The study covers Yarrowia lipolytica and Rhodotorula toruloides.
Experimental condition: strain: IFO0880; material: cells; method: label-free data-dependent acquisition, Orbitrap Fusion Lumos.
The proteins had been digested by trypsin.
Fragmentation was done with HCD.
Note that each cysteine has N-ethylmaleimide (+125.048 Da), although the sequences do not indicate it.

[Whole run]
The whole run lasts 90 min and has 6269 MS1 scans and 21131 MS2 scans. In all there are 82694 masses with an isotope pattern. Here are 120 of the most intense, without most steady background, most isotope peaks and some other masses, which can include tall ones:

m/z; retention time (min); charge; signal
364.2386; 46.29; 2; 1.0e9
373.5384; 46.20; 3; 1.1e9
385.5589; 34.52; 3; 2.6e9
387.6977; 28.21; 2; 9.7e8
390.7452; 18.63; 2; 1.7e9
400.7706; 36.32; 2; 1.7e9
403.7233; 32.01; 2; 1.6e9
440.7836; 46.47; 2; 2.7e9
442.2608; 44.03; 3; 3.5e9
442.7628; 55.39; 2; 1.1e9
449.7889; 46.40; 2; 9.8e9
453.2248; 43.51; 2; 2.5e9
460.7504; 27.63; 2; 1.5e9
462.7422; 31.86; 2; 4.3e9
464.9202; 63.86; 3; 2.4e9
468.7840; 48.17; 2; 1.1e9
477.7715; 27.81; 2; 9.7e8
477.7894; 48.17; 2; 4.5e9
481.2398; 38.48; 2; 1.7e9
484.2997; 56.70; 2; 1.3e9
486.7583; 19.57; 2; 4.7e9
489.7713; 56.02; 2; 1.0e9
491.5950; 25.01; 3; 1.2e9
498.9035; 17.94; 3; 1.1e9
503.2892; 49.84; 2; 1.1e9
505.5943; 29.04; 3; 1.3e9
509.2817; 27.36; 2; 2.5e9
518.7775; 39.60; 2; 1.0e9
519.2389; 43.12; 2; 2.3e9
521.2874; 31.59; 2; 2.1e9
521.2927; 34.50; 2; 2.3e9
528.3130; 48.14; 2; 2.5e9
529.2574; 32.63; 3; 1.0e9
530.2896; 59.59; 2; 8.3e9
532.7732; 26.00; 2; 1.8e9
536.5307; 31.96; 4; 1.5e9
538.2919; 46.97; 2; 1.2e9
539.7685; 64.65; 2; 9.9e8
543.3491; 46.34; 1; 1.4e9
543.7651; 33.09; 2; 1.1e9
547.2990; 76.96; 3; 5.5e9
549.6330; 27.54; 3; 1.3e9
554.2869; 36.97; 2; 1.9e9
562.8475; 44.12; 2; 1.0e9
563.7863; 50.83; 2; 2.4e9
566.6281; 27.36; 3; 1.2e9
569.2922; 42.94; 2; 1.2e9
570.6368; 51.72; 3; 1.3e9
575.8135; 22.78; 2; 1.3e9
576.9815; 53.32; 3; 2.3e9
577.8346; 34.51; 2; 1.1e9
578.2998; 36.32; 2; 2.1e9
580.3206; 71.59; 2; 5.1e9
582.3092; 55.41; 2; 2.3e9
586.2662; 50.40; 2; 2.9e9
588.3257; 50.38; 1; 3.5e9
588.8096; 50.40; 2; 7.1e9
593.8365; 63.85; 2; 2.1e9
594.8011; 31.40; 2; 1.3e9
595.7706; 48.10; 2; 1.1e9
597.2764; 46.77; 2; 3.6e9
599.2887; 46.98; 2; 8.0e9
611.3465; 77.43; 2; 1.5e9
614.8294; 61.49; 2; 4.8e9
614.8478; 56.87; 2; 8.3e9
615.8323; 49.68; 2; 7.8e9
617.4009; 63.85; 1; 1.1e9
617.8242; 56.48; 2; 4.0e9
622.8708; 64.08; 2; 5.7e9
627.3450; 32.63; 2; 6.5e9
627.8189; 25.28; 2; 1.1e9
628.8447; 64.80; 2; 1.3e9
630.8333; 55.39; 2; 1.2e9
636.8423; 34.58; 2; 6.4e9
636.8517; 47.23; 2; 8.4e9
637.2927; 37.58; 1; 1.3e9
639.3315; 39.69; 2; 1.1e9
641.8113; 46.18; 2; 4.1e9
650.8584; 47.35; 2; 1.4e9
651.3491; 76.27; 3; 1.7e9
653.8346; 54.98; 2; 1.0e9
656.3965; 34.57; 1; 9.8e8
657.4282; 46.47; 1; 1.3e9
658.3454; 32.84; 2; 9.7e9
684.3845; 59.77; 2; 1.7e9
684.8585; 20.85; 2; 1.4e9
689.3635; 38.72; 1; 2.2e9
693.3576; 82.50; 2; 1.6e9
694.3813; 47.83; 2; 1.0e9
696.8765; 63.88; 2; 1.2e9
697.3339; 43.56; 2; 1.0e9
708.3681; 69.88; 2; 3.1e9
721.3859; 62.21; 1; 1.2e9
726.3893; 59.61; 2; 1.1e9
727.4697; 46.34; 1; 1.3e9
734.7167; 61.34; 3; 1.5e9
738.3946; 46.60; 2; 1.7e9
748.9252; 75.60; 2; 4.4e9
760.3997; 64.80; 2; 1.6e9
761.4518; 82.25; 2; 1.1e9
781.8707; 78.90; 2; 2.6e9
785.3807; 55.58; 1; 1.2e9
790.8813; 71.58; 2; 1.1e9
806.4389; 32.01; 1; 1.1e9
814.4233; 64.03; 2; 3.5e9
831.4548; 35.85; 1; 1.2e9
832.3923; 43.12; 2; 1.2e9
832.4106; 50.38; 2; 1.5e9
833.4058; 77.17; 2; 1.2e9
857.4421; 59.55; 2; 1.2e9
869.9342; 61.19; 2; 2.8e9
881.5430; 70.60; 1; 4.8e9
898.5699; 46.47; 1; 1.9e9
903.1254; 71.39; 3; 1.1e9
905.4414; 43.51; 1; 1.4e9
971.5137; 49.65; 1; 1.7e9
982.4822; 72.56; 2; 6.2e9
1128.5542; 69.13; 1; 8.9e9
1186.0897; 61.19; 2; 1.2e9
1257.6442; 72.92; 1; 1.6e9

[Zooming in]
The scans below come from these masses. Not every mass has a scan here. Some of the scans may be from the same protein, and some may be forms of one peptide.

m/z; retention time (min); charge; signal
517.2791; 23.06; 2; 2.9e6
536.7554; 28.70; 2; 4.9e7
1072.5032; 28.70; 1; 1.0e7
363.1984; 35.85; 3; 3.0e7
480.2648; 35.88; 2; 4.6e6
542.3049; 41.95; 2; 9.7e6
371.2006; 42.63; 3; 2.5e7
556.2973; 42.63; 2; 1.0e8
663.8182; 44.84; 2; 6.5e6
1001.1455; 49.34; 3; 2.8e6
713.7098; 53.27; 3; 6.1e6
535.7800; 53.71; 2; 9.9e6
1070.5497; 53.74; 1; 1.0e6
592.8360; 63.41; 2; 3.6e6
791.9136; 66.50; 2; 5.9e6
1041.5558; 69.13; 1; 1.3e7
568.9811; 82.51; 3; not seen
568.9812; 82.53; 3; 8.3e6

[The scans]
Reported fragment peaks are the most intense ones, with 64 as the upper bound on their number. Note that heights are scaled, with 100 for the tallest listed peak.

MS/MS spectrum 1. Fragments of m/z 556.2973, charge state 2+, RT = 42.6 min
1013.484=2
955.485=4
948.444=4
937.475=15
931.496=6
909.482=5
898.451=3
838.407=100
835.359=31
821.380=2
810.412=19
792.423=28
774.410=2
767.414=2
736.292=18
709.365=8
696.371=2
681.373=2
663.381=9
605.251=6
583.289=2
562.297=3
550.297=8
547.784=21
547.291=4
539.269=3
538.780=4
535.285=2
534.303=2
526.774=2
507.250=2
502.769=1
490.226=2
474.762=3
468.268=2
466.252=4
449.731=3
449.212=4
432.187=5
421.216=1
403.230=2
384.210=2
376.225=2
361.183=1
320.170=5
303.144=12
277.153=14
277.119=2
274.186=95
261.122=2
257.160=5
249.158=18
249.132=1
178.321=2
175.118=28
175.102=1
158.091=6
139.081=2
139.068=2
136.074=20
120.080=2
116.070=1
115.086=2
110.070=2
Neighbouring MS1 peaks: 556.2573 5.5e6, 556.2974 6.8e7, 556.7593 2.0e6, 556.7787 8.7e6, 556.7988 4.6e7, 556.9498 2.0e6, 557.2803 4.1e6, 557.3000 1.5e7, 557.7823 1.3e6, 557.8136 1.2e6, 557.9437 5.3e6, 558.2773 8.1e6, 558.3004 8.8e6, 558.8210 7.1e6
Proposed sequence: YREIFEVR
Posterior probability: 0.99
From: RNA helicase (AAT19DRAFT_12967, A0A2T0AD62)
Marked peaks: 120.080 imm F, 136.074 imm Y, 158.091 y1-17, 175.118 y1, 257.160 y2-17, 274.186 y2, 277.119 int(FE), 303.144 b2-17, 320.170 b2, 403.230 y3, 421.216 a3, 432.187 b3-17, 449.212 b3, 466.252 y7-17^2, 474.762 y7^2, 534.303 a4, 547.291 precursor-18^2, 547.784 precursor-17^2, 550.297 y4, 562.297 b4, 663.381 y5, 681.373 a5, 709.365 b5, 774.410 y6-18, 792.423 y6, 810.412 a6, 821.380 b6-17, 838.407 b6, 909.482 a7, 931.496 y7-17, 937.475 b7

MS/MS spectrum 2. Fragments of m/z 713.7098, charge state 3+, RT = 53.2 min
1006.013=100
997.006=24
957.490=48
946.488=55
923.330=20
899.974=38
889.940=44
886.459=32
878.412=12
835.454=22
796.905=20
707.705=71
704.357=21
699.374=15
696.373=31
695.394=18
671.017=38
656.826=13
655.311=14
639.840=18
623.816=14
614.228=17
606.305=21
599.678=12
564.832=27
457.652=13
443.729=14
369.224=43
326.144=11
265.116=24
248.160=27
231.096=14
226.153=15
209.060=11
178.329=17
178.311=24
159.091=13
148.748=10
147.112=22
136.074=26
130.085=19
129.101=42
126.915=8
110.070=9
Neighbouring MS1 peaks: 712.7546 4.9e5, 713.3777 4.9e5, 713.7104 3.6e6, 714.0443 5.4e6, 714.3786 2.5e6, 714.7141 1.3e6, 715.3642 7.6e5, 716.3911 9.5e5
Proposed sequence: KPDEALNQDVARPSAWLTK
Posterior probability: 0.99
From: Cytoplasm protein (Rt10032_c15g5565, A0A511KMF0)
Marked peaks: 129.101 y1-18, 130.085 y1-17, 147.112 y1, 159.091 imm W, 226.153 b2, 248.160 y2, 564.832 y10^2, 707.705 precursor-18^3, 796.905 b15^2, 835.454 y15^2, 889.940 b16^2, 899.974 y16^2, 946.488 b17^2, 957.490 y17^2, 997.006 b18^2, 1006.013 y18^2

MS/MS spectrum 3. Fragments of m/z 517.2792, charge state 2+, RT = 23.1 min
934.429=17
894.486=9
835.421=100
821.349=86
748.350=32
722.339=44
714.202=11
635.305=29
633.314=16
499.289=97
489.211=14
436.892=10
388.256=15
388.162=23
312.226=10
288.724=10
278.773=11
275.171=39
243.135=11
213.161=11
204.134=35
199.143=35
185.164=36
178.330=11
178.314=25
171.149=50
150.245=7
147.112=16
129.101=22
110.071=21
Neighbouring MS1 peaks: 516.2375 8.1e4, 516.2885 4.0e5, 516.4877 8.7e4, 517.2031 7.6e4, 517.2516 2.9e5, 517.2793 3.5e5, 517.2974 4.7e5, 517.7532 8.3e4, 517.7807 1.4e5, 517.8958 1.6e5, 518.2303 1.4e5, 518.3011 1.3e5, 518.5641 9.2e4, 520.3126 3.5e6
Proposed sequence: VVLSGETGSGK
Posterior probability: 0.99
From: RNA helicase (AAT19DRAFT_12967, A0A2T0AD62)
Marked peaks: 129.101 y1-18, 147.112 y1, 171.149 a2, 199.143 b2, 204.134 y2, 312.226 b3, 635.305 y7, 722.339 y8, 835.421 y9

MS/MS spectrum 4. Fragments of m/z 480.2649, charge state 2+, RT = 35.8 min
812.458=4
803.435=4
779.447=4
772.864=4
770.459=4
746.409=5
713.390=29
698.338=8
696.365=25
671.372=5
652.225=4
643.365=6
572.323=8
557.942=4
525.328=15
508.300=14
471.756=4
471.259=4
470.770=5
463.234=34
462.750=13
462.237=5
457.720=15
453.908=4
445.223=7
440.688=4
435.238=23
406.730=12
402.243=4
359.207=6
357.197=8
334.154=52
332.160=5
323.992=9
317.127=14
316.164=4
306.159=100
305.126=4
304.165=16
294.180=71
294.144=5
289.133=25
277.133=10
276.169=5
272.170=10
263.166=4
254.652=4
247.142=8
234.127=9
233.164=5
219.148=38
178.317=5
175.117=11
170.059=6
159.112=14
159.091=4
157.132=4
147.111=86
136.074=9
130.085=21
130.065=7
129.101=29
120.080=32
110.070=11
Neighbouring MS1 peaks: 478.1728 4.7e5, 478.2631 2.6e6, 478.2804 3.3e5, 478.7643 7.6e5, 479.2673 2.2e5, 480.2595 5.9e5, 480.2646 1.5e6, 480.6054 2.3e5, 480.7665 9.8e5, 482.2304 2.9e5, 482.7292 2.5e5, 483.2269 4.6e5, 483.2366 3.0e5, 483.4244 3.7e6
Proposed sequence: FVGMPRPR
Posterior probability: 0.98
From: Cytoplasm protein (Rt10032_c15g5565, A0A511KMF0)
Marked peaks: 120.080 imm F, 175.117 y1, 219.148 a2, 247.142 b2, 254.652 y4-17^2, 263.166 y4^2, 272.170 y2, 276.169 a3, 304.165 b3, 357.197 y6^2, 406.730 y7^2, 471.259 precursor-18^2, 471.756 precursor-17^2, 508.300 y4-17, 525.328 y4, 696.365 y6-17, 713.390 y6, 812.458 y7

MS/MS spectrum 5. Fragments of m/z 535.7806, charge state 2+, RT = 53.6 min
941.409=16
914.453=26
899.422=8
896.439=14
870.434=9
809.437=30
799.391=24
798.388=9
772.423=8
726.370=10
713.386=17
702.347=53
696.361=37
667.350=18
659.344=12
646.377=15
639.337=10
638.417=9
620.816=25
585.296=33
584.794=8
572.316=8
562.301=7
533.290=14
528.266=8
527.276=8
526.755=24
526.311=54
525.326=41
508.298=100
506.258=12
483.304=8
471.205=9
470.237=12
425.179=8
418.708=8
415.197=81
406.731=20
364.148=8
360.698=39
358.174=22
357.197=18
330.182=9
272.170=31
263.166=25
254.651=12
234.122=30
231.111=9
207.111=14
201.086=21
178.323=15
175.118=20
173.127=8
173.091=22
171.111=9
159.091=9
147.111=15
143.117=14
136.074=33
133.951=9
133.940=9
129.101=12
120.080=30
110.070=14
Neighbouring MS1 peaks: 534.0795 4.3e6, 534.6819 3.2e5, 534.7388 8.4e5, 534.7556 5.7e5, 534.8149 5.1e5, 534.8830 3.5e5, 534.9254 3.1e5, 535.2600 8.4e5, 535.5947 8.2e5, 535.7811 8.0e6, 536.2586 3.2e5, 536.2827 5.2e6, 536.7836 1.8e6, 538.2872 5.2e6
Compared with scan 4, the neutral mass is about 111.03 Da heavier. The peaks in common include scan 4's y1, y2, y4, y4^2, y6, y6^2 and y7^2. Shifted by that mass: scan 4's b2 to 358.174 (b3 here), b3 to 415.197 (b4 here).
Proposed sequence: [Gln->pyro-Glu]-QFVGMPRPR
Posterior probability: 0.98
From: Cytoplasm protein (Rt10032_c15g5565, A0A511KMF0)
Marked peaks: 120.080 imm F, 175.118 y1, 231.111 a2, 254.651 y4-17^2, 263.166 y4^2, 272.170 y2, 330.182 a3, 357.197 y6^2, 358.174 b3, 406.731 y7^2, 415.197 b4, 508.298 y4-17, 525.326 y4, 639.337 y5-17, 696.361 y6-17, 713.386 y6, 799.391 b7, 896.439 b8

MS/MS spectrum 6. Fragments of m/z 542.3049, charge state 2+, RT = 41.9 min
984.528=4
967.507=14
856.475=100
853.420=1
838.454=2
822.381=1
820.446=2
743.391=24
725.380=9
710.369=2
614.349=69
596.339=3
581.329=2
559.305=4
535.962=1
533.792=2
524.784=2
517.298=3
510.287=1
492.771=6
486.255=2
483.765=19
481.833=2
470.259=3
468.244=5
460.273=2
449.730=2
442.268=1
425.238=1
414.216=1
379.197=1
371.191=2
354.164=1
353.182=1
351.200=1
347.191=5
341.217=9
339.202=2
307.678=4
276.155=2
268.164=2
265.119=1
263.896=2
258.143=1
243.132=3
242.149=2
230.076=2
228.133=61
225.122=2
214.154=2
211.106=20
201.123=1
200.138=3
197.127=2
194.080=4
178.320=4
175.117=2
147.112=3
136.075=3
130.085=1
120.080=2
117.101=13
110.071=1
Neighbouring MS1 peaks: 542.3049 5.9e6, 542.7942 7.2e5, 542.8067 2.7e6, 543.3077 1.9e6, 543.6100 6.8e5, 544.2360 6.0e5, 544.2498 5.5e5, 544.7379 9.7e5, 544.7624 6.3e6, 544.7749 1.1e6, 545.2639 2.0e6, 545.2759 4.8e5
Proposed sequence: VQLEPGLAEK
Posterior probability: 0.99
From: Uncharacterized protein (FGENESH: predicted gene_17.176, A0A0K3CRV8)
Marked peaks: 130.085 y1-17, 147.112 y1, 200.138 a2, 211.106 b2-17, 214.154 int(QL-28), 225.122 int(LE-18), 228.133 b2, 242.149 int(QL), 243.132 int(LE), 258.143 y2-18, 268.164 int(PGL), 276.155 y2, 307.678 y6^2, 339.202 int(PGLA), 341.217 b3, 347.191 y3, 353.182 int(QLE-18), 371.191 int(QLE), 442.268 y4-18, 460.273 y4, 468.244 int(QLEP), 470.259 b4, 483.765 y9-18^2, 492.771 y9^2, 517.298 y5, 533.792 precursor-17^2, 596.339 y6-18, 614.349 y6, 725.380 y7-18, 743.391 y7, 856.475 y8, 967.507 y9-17, 984.528 y9

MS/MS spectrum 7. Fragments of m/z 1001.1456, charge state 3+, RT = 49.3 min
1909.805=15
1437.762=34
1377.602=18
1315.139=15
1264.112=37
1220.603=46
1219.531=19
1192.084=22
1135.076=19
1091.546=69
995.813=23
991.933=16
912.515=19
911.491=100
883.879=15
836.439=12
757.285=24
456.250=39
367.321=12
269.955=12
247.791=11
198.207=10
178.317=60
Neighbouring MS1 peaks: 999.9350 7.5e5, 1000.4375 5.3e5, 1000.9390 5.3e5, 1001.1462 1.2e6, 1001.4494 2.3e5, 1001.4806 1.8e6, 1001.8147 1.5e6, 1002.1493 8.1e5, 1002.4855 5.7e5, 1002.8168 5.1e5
Proposed sequence: TASNTSGNSPYYSPHPASSALPPSSPTLGR
Posterior probability: 0.90
From: a variant or close relative of Cytoplasm protein (Rt10032_c15g5565, A0A511KMF0)
Marked peaks: 456.250 y9^2, 836.439 y17^2, 911.491 y9, 1091.546 y21^2, 1192.084 y23^2, 1220.603 y24^2, 1264.112 y25^2, 1437.762 y15

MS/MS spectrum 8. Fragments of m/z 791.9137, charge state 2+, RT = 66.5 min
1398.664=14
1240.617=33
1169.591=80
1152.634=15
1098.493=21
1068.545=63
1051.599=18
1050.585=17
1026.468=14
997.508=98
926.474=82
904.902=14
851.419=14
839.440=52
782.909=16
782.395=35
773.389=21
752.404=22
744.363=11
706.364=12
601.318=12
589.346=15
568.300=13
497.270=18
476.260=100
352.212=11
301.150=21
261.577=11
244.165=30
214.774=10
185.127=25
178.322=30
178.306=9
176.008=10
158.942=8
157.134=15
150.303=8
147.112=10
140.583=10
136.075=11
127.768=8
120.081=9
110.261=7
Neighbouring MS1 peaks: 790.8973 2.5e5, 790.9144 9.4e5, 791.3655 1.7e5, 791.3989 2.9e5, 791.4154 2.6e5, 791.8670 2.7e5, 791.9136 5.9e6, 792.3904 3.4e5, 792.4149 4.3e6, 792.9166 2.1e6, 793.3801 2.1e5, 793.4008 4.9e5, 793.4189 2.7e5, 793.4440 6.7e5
Proposed sequence: LASAATAASSYIPFGR
Posterior probability: 0.99
From: Uncharacterized protein (FGENESH: predicted gene_17.176, A0A0K3CRV8)
Marked peaks: 120.081 imm F, 136.075 imm Y, 157.134 a2, 185.127 b2, 244.165 a3, 301.150 int(ASAA), 476.260 y4, 497.270 b6-18, 568.300 b7-18, 589.346 y5, 752.404 y6, 782.909 precursor-18^2, 839.440 y7, 926.474 y8, 997.508 y9, 1068.545 y10, 1169.591 y11, 1240.617 y12

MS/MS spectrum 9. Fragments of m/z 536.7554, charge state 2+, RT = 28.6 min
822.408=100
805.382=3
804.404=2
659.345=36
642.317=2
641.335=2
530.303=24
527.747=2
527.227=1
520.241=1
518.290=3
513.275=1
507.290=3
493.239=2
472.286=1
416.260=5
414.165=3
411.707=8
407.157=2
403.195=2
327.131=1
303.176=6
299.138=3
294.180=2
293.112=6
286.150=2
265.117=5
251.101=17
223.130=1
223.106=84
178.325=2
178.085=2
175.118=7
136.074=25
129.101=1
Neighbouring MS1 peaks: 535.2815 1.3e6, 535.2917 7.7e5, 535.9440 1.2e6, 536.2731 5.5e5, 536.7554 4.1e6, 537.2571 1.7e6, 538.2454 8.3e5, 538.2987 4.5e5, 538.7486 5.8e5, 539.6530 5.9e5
Proposed sequence: SYYENIQR
Posterior probability: 0.99
From: RNA helicase (AAT19DRAFT_12967, A0A2T0AD62)
Marked peaks: 136.074 imm Y, 175.118 y1, 223.106 a2, 251.101 b2, 265.117 int(YE-28), 286.150 y2-17, 293.112 int(YE), 299.138 int(YY-28), 303.176 y2, 327.131 int(YY), 403.195 y6-17^2, 407.157 int(YEN), 411.707 y6^2, 414.165 b3, 416.260 y3, 493.239 y7^2, 513.275 y4-17, 520.241 int(YENI), 527.747 precursor-18^2, 530.303 y4, 641.335 y5-18, 642.317 y5-17, 659.345 y5, 804.404 y6-18, 805.382 y6-17, 822.408 y6

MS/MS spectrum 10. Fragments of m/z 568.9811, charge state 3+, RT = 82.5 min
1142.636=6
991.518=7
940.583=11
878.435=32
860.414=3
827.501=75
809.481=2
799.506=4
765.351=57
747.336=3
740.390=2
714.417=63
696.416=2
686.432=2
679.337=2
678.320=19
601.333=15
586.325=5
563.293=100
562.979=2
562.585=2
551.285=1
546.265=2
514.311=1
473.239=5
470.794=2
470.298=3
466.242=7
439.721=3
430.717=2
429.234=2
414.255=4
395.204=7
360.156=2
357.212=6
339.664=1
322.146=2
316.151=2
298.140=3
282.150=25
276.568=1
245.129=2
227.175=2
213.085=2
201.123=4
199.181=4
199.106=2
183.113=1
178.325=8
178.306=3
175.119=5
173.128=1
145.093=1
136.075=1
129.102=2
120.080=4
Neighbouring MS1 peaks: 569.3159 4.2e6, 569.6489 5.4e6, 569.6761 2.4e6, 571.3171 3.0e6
Proposed sequence: KLDPFLILSDPAGYR
Posterior probability: 0.99
From: Cytoplasm protein (Rt10032_c15g5565, A0A511KMF0)
Marked peaks: 120.080 imm F, 136.075 imm Y, 173.128 int(LS-28), 175.119 y1, 183.113 int(LS-18), 199.181 int(LI-28), 201.123 int(LS), 213.085 int(DP), 227.175 int(LI), 245.129 int(PF), 282.150 y5^2, 298.140 int(LSD-18), 316.151 int(LSD), 339.664 y6^2, 357.212 b3, 360.156 int(DPF), 395.204 y3, 414.255 b7^2, 429.234 int(ILSD), 430.717 y8-18^2, 439.721 y8^2, 466.242 y4, 470.794 b8^2, 473.239 int(LDPF), 514.311 b9^2, 546.265 y5-17, 562.979 precursor-18^3, 563.293 y5, 601.333 b5, 678.320 y6, 714.417 b6, 747.336 y7-18, 765.351 y7, 799.506 a7, 827.501 b7, 878.435 y8, 940.583 b8, 991.518 y9, 1142.636 b10

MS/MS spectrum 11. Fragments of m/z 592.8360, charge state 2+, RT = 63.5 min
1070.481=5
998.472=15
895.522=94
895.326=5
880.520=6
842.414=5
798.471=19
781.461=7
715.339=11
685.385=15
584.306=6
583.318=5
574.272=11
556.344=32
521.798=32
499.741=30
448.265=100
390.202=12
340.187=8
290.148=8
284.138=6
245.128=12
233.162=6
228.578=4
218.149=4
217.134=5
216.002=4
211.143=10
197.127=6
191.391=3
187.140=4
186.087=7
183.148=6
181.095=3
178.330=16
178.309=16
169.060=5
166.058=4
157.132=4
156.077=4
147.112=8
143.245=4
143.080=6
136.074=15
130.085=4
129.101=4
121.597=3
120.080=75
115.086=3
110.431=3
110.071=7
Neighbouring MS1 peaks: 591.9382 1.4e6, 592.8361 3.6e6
Proposed sequence: AAFPLEPQLAK
Posterior probability: 0.99
From: RNA helicase (AAT19DRAFT_12967, A0A2T0AD62)
Marked peaks: 115.086 a2, 120.080 imm F, 129.101 y1-18, 130.085 y1-17, 143.080 b2, 147.112 y1, 183.148 int(PL-28), 211.143 int(PL), 217.134 int(FP-28), 218.149 y2, 245.128 int(FP), 290.148 b3, 340.187 int(PLE), 448.265 y8^2, 521.798 y9^2, 556.344 y5, 685.385 y6, 798.471 y7, 895.522 y8

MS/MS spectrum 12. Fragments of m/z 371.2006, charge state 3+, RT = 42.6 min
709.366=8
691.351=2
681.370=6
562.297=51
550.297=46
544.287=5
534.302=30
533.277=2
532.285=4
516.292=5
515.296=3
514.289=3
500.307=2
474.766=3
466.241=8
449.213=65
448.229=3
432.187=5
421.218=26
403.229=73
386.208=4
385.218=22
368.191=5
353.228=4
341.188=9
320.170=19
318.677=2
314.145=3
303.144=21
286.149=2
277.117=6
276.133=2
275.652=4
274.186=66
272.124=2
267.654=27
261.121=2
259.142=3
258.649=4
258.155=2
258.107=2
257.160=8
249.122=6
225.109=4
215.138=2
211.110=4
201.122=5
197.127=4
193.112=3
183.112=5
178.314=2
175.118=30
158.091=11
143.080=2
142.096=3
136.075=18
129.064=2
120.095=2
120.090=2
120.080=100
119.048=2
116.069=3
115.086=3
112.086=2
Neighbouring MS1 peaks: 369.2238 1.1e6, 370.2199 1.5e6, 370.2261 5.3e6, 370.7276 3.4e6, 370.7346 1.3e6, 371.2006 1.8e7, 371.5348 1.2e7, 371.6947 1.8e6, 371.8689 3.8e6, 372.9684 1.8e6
The same neutral mass as scan 1, at another charge and at about the same time. The peaks in common include that scan's b3, b4, b5, y1, y2, y3, y4 and y7^2.
Proposed sequence: YREIFEVR
Posterior probability: 0.99
From: RNA helicase (AAT19DRAFT_12967, A0A2T0AD62)
Marked peaks: 112.086 imm R-17, 120.080 imm F, 136.075 imm Y, 158.091 y1-17, 175.118 y1, 193.112 y3-18^2, 225.109 b3^2, 249.122 int(FE-28), 257.160 y2-17, 258.155 int(RE-28), 274.186 y2, 275.652 y4^2, 277.117 int(FE), 286.149 int(RE), 303.144 b2-17, 320.170 b2, 385.218 y3-18, 403.229 y3, 421.218 a3, 432.187 b3-17, 449.213 b3, 474.766 y7^2, 532.285 y4-18, 534.302 a4, 544.287 b4-18, 550.297 y4, 562.297 b4, 681.370 a5, 691.351 b5-18, 709.366 b5

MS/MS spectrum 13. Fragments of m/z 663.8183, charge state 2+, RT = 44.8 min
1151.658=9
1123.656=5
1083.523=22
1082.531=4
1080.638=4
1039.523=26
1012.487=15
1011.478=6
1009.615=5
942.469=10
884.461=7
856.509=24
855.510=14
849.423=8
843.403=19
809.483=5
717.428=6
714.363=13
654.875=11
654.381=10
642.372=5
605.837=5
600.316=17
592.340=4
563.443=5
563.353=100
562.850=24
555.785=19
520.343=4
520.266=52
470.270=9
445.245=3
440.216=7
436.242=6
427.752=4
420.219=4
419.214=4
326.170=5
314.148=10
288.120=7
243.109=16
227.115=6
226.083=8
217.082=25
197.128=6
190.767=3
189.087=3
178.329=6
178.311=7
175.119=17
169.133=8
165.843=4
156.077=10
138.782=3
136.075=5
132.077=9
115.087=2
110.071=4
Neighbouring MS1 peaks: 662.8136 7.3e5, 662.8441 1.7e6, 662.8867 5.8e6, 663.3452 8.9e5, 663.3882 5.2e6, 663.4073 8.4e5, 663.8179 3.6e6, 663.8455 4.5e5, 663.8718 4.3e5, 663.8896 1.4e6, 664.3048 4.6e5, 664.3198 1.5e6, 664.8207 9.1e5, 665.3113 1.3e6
Proposed sequence: TDAPVENPYLAH
Posterior probability: 0.99
From: RNA helicase (AAT19DRAFT_12967, A0A2T0AD62)
Marked peaks: 110.071 imm H, 136.075 imm Y, 156.077 y1, 189.087 a2, 217.082 b2, 227.115 y2, 288.120 b3, 326.170 int(PVE), 440.216 int(PVEN), 445.245 int(PYLA), 520.266 y9^2, 555.785 y10^2, 600.316 y5, 714.363 y6, 843.403 y7, 942.469 y8, 1039.523 y9

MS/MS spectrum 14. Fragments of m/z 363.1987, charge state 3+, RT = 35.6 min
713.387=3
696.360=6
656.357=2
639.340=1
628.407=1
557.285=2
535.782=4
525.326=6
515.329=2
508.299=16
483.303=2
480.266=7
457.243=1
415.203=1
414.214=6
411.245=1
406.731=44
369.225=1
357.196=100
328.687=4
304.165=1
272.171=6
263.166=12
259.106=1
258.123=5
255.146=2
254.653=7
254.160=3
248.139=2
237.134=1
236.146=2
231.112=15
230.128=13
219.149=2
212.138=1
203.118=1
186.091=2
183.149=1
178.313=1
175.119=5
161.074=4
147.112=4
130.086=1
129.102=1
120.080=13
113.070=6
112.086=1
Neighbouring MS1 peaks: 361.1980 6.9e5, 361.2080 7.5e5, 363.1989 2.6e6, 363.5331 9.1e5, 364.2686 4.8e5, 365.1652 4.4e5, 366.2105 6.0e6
Relative to scan 5, the neutral mass is about 17.03 Da heavier. The peaks in common include scan 5's y1, y2, y4, y4^2, y6, y6^2 and y7^2.
Proposed sequence: QFVGMPRPR
Posterior probability: 0.99
From: Cytoplasm protein (Rt10032_c15g5565, A0A511KMF0)
Marked peaks: 112.086 imm R-17, 120.080 imm F, 175.119 y1, 248.139 a2, 254.160 y2-18, 254.653 y4-17^2, 255.146 y2-17, 258.123 b2-18, 259.106 b2-17, 263.166 y4^2, 272.171 y2, 304.165 int(FVG), 328.687 y5^2, 357.196 y6^2, 406.731 y7^2, 411.245 y3-17, 414.214 b4-18, 457.243 b8^2, 480.266 y8^2, 508.299 y4-17, 525.326 y4, 639.340 y5-17, 696.360 y6-17, 713.387 y6

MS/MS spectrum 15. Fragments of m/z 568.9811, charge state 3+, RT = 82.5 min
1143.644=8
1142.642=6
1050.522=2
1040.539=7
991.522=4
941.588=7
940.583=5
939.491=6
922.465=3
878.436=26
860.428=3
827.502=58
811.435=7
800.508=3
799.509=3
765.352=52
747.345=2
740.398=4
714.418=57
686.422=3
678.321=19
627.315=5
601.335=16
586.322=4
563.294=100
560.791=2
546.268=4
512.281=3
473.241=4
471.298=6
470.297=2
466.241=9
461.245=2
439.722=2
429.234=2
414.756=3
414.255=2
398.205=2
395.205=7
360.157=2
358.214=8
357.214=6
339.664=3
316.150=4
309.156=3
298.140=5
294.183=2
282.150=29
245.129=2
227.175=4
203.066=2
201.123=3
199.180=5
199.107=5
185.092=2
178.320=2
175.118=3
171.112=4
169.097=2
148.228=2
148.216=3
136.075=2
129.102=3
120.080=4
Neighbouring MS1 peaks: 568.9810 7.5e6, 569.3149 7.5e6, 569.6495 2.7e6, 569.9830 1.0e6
The same precursor as scan 10 and at about the same time. The peaks in common include that scan's y5, y5^2, y6, y6^2, y7, y8, y8^2 and y9.
Proposed sequence: KLDPFLILSDPAGYR
Posterior probability: 0.99
From: Cytoplasm protein (Rt10032_c15g5565, A0A511KMF0)
Marked peaks: 120.080 imm F, 136.075 imm Y, 169.097 int(PA), 175.118 y1, 199.180 int(LI-28), 201.123 int(LS), 203.066 int(SD), 227.175 int(LI), 245.129 int(PF), 282.150 y5^2, 298.140 int(LSD-18), 316.150 int(LSD), 339.664 y6^2, 357.214 b3, 358.214 int(PFL), 360.157 int(DPF), 395.205 y3, 414.255 b7^2, 414.756 b7^2 iso1, 429.234 int(ILSD), 439.722 y8^2, 466.241 y4, 471.298 int(PFLI), 473.241 int(LDPF), 546.268 y5-17, 563.294 y5, 601.335 b5, 678.321 y6, 686.422 a6, 714.418 b6, 747.345 y7-18, 765.352 y7, 799.509 a7, 827.502 b7, 860.428 y8-18, 878.436 y8, 940.583 b8, 991.522 y9, 1142.642 b10, 1143.644 b10 iso1

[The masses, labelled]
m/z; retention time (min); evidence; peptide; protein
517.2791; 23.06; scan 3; VVLSGETGSGK; RNA helicase (A0A2T0AD62)
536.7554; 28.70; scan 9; SYYENIQR; RNA helicase (A0A2T0AD62)
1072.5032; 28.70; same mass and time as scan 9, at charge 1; SYYENIQR; RNA helicase (A0A2T0AD62)
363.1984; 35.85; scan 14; QFVGMPRPR; Cytoplasm protein (A0A511KMF0)
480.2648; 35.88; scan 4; FVGMPRPR; Cytoplasm protein (A0A511KMF0)
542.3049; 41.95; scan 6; VQLEPGLAEK; Uncharacterized protein (A0A0K3CRV8)
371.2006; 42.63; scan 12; YREIFEVR; RNA helicase (A0A2T0AD62)
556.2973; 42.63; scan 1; YREIFEVR; RNA helicase (A0A2T0AD62)
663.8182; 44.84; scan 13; TDAPVENPYLAH; RNA helicase (A0A2T0AD62)
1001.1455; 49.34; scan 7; TASNTSGNSPYYSPHPASSALPPSSPTLGR; a variant or close relative of Cytoplasm protein (A0A511KMF0)
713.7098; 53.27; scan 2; KPDEALNQDVARPSAWLTK; Cytoplasm protein (A0A511KMF0)
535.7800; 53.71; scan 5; [Gln->pyro-Glu]-QFVGMPRPR; Cytoplasm protein (A0A511KMF0)
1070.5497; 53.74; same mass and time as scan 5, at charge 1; [Gln->pyro-Glu]-QFVGMPRPR; Cytoplasm protein (A0A511KMF0)
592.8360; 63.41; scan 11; AAFPLEPQLAK; RNA helicase (A0A2T0AD62)
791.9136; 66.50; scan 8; LASAATAASSYIPFGR; Uncharacterized protein (A0A0K3CRV8)
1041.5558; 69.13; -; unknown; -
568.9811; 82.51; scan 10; KLDPFLILSDPAGYR; Cytoplasm protein (A0A511KMF0)
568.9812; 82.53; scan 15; KLDPFLILSDPAGYR; Cytoplasm protein (A0A511KMF0)

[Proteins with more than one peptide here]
- Scans 1, 3, 9, 11, 12 and 13: 5 peptides of RNA helicase (AAT19DRAFT_12967, A0A2T0AD62). These scans cover residues 11-22, 74-81, 103-113, 511-521 and 631-638 of its 825 residues.
- Scans 2, 4, 5, 7, 10, 14 and 15: 5 peptides of Cytoplasm protein (Rt10032_c15g5565, A0A511KMF0) or of its close relatives.
- Scans 6 and 8: 2 peptides of Uncharacterized protein (FGENESH: predicted gene_17.176, A0A0K3CRV8). These scans cover residues 736-745 and 918-933 of its 1186 residues.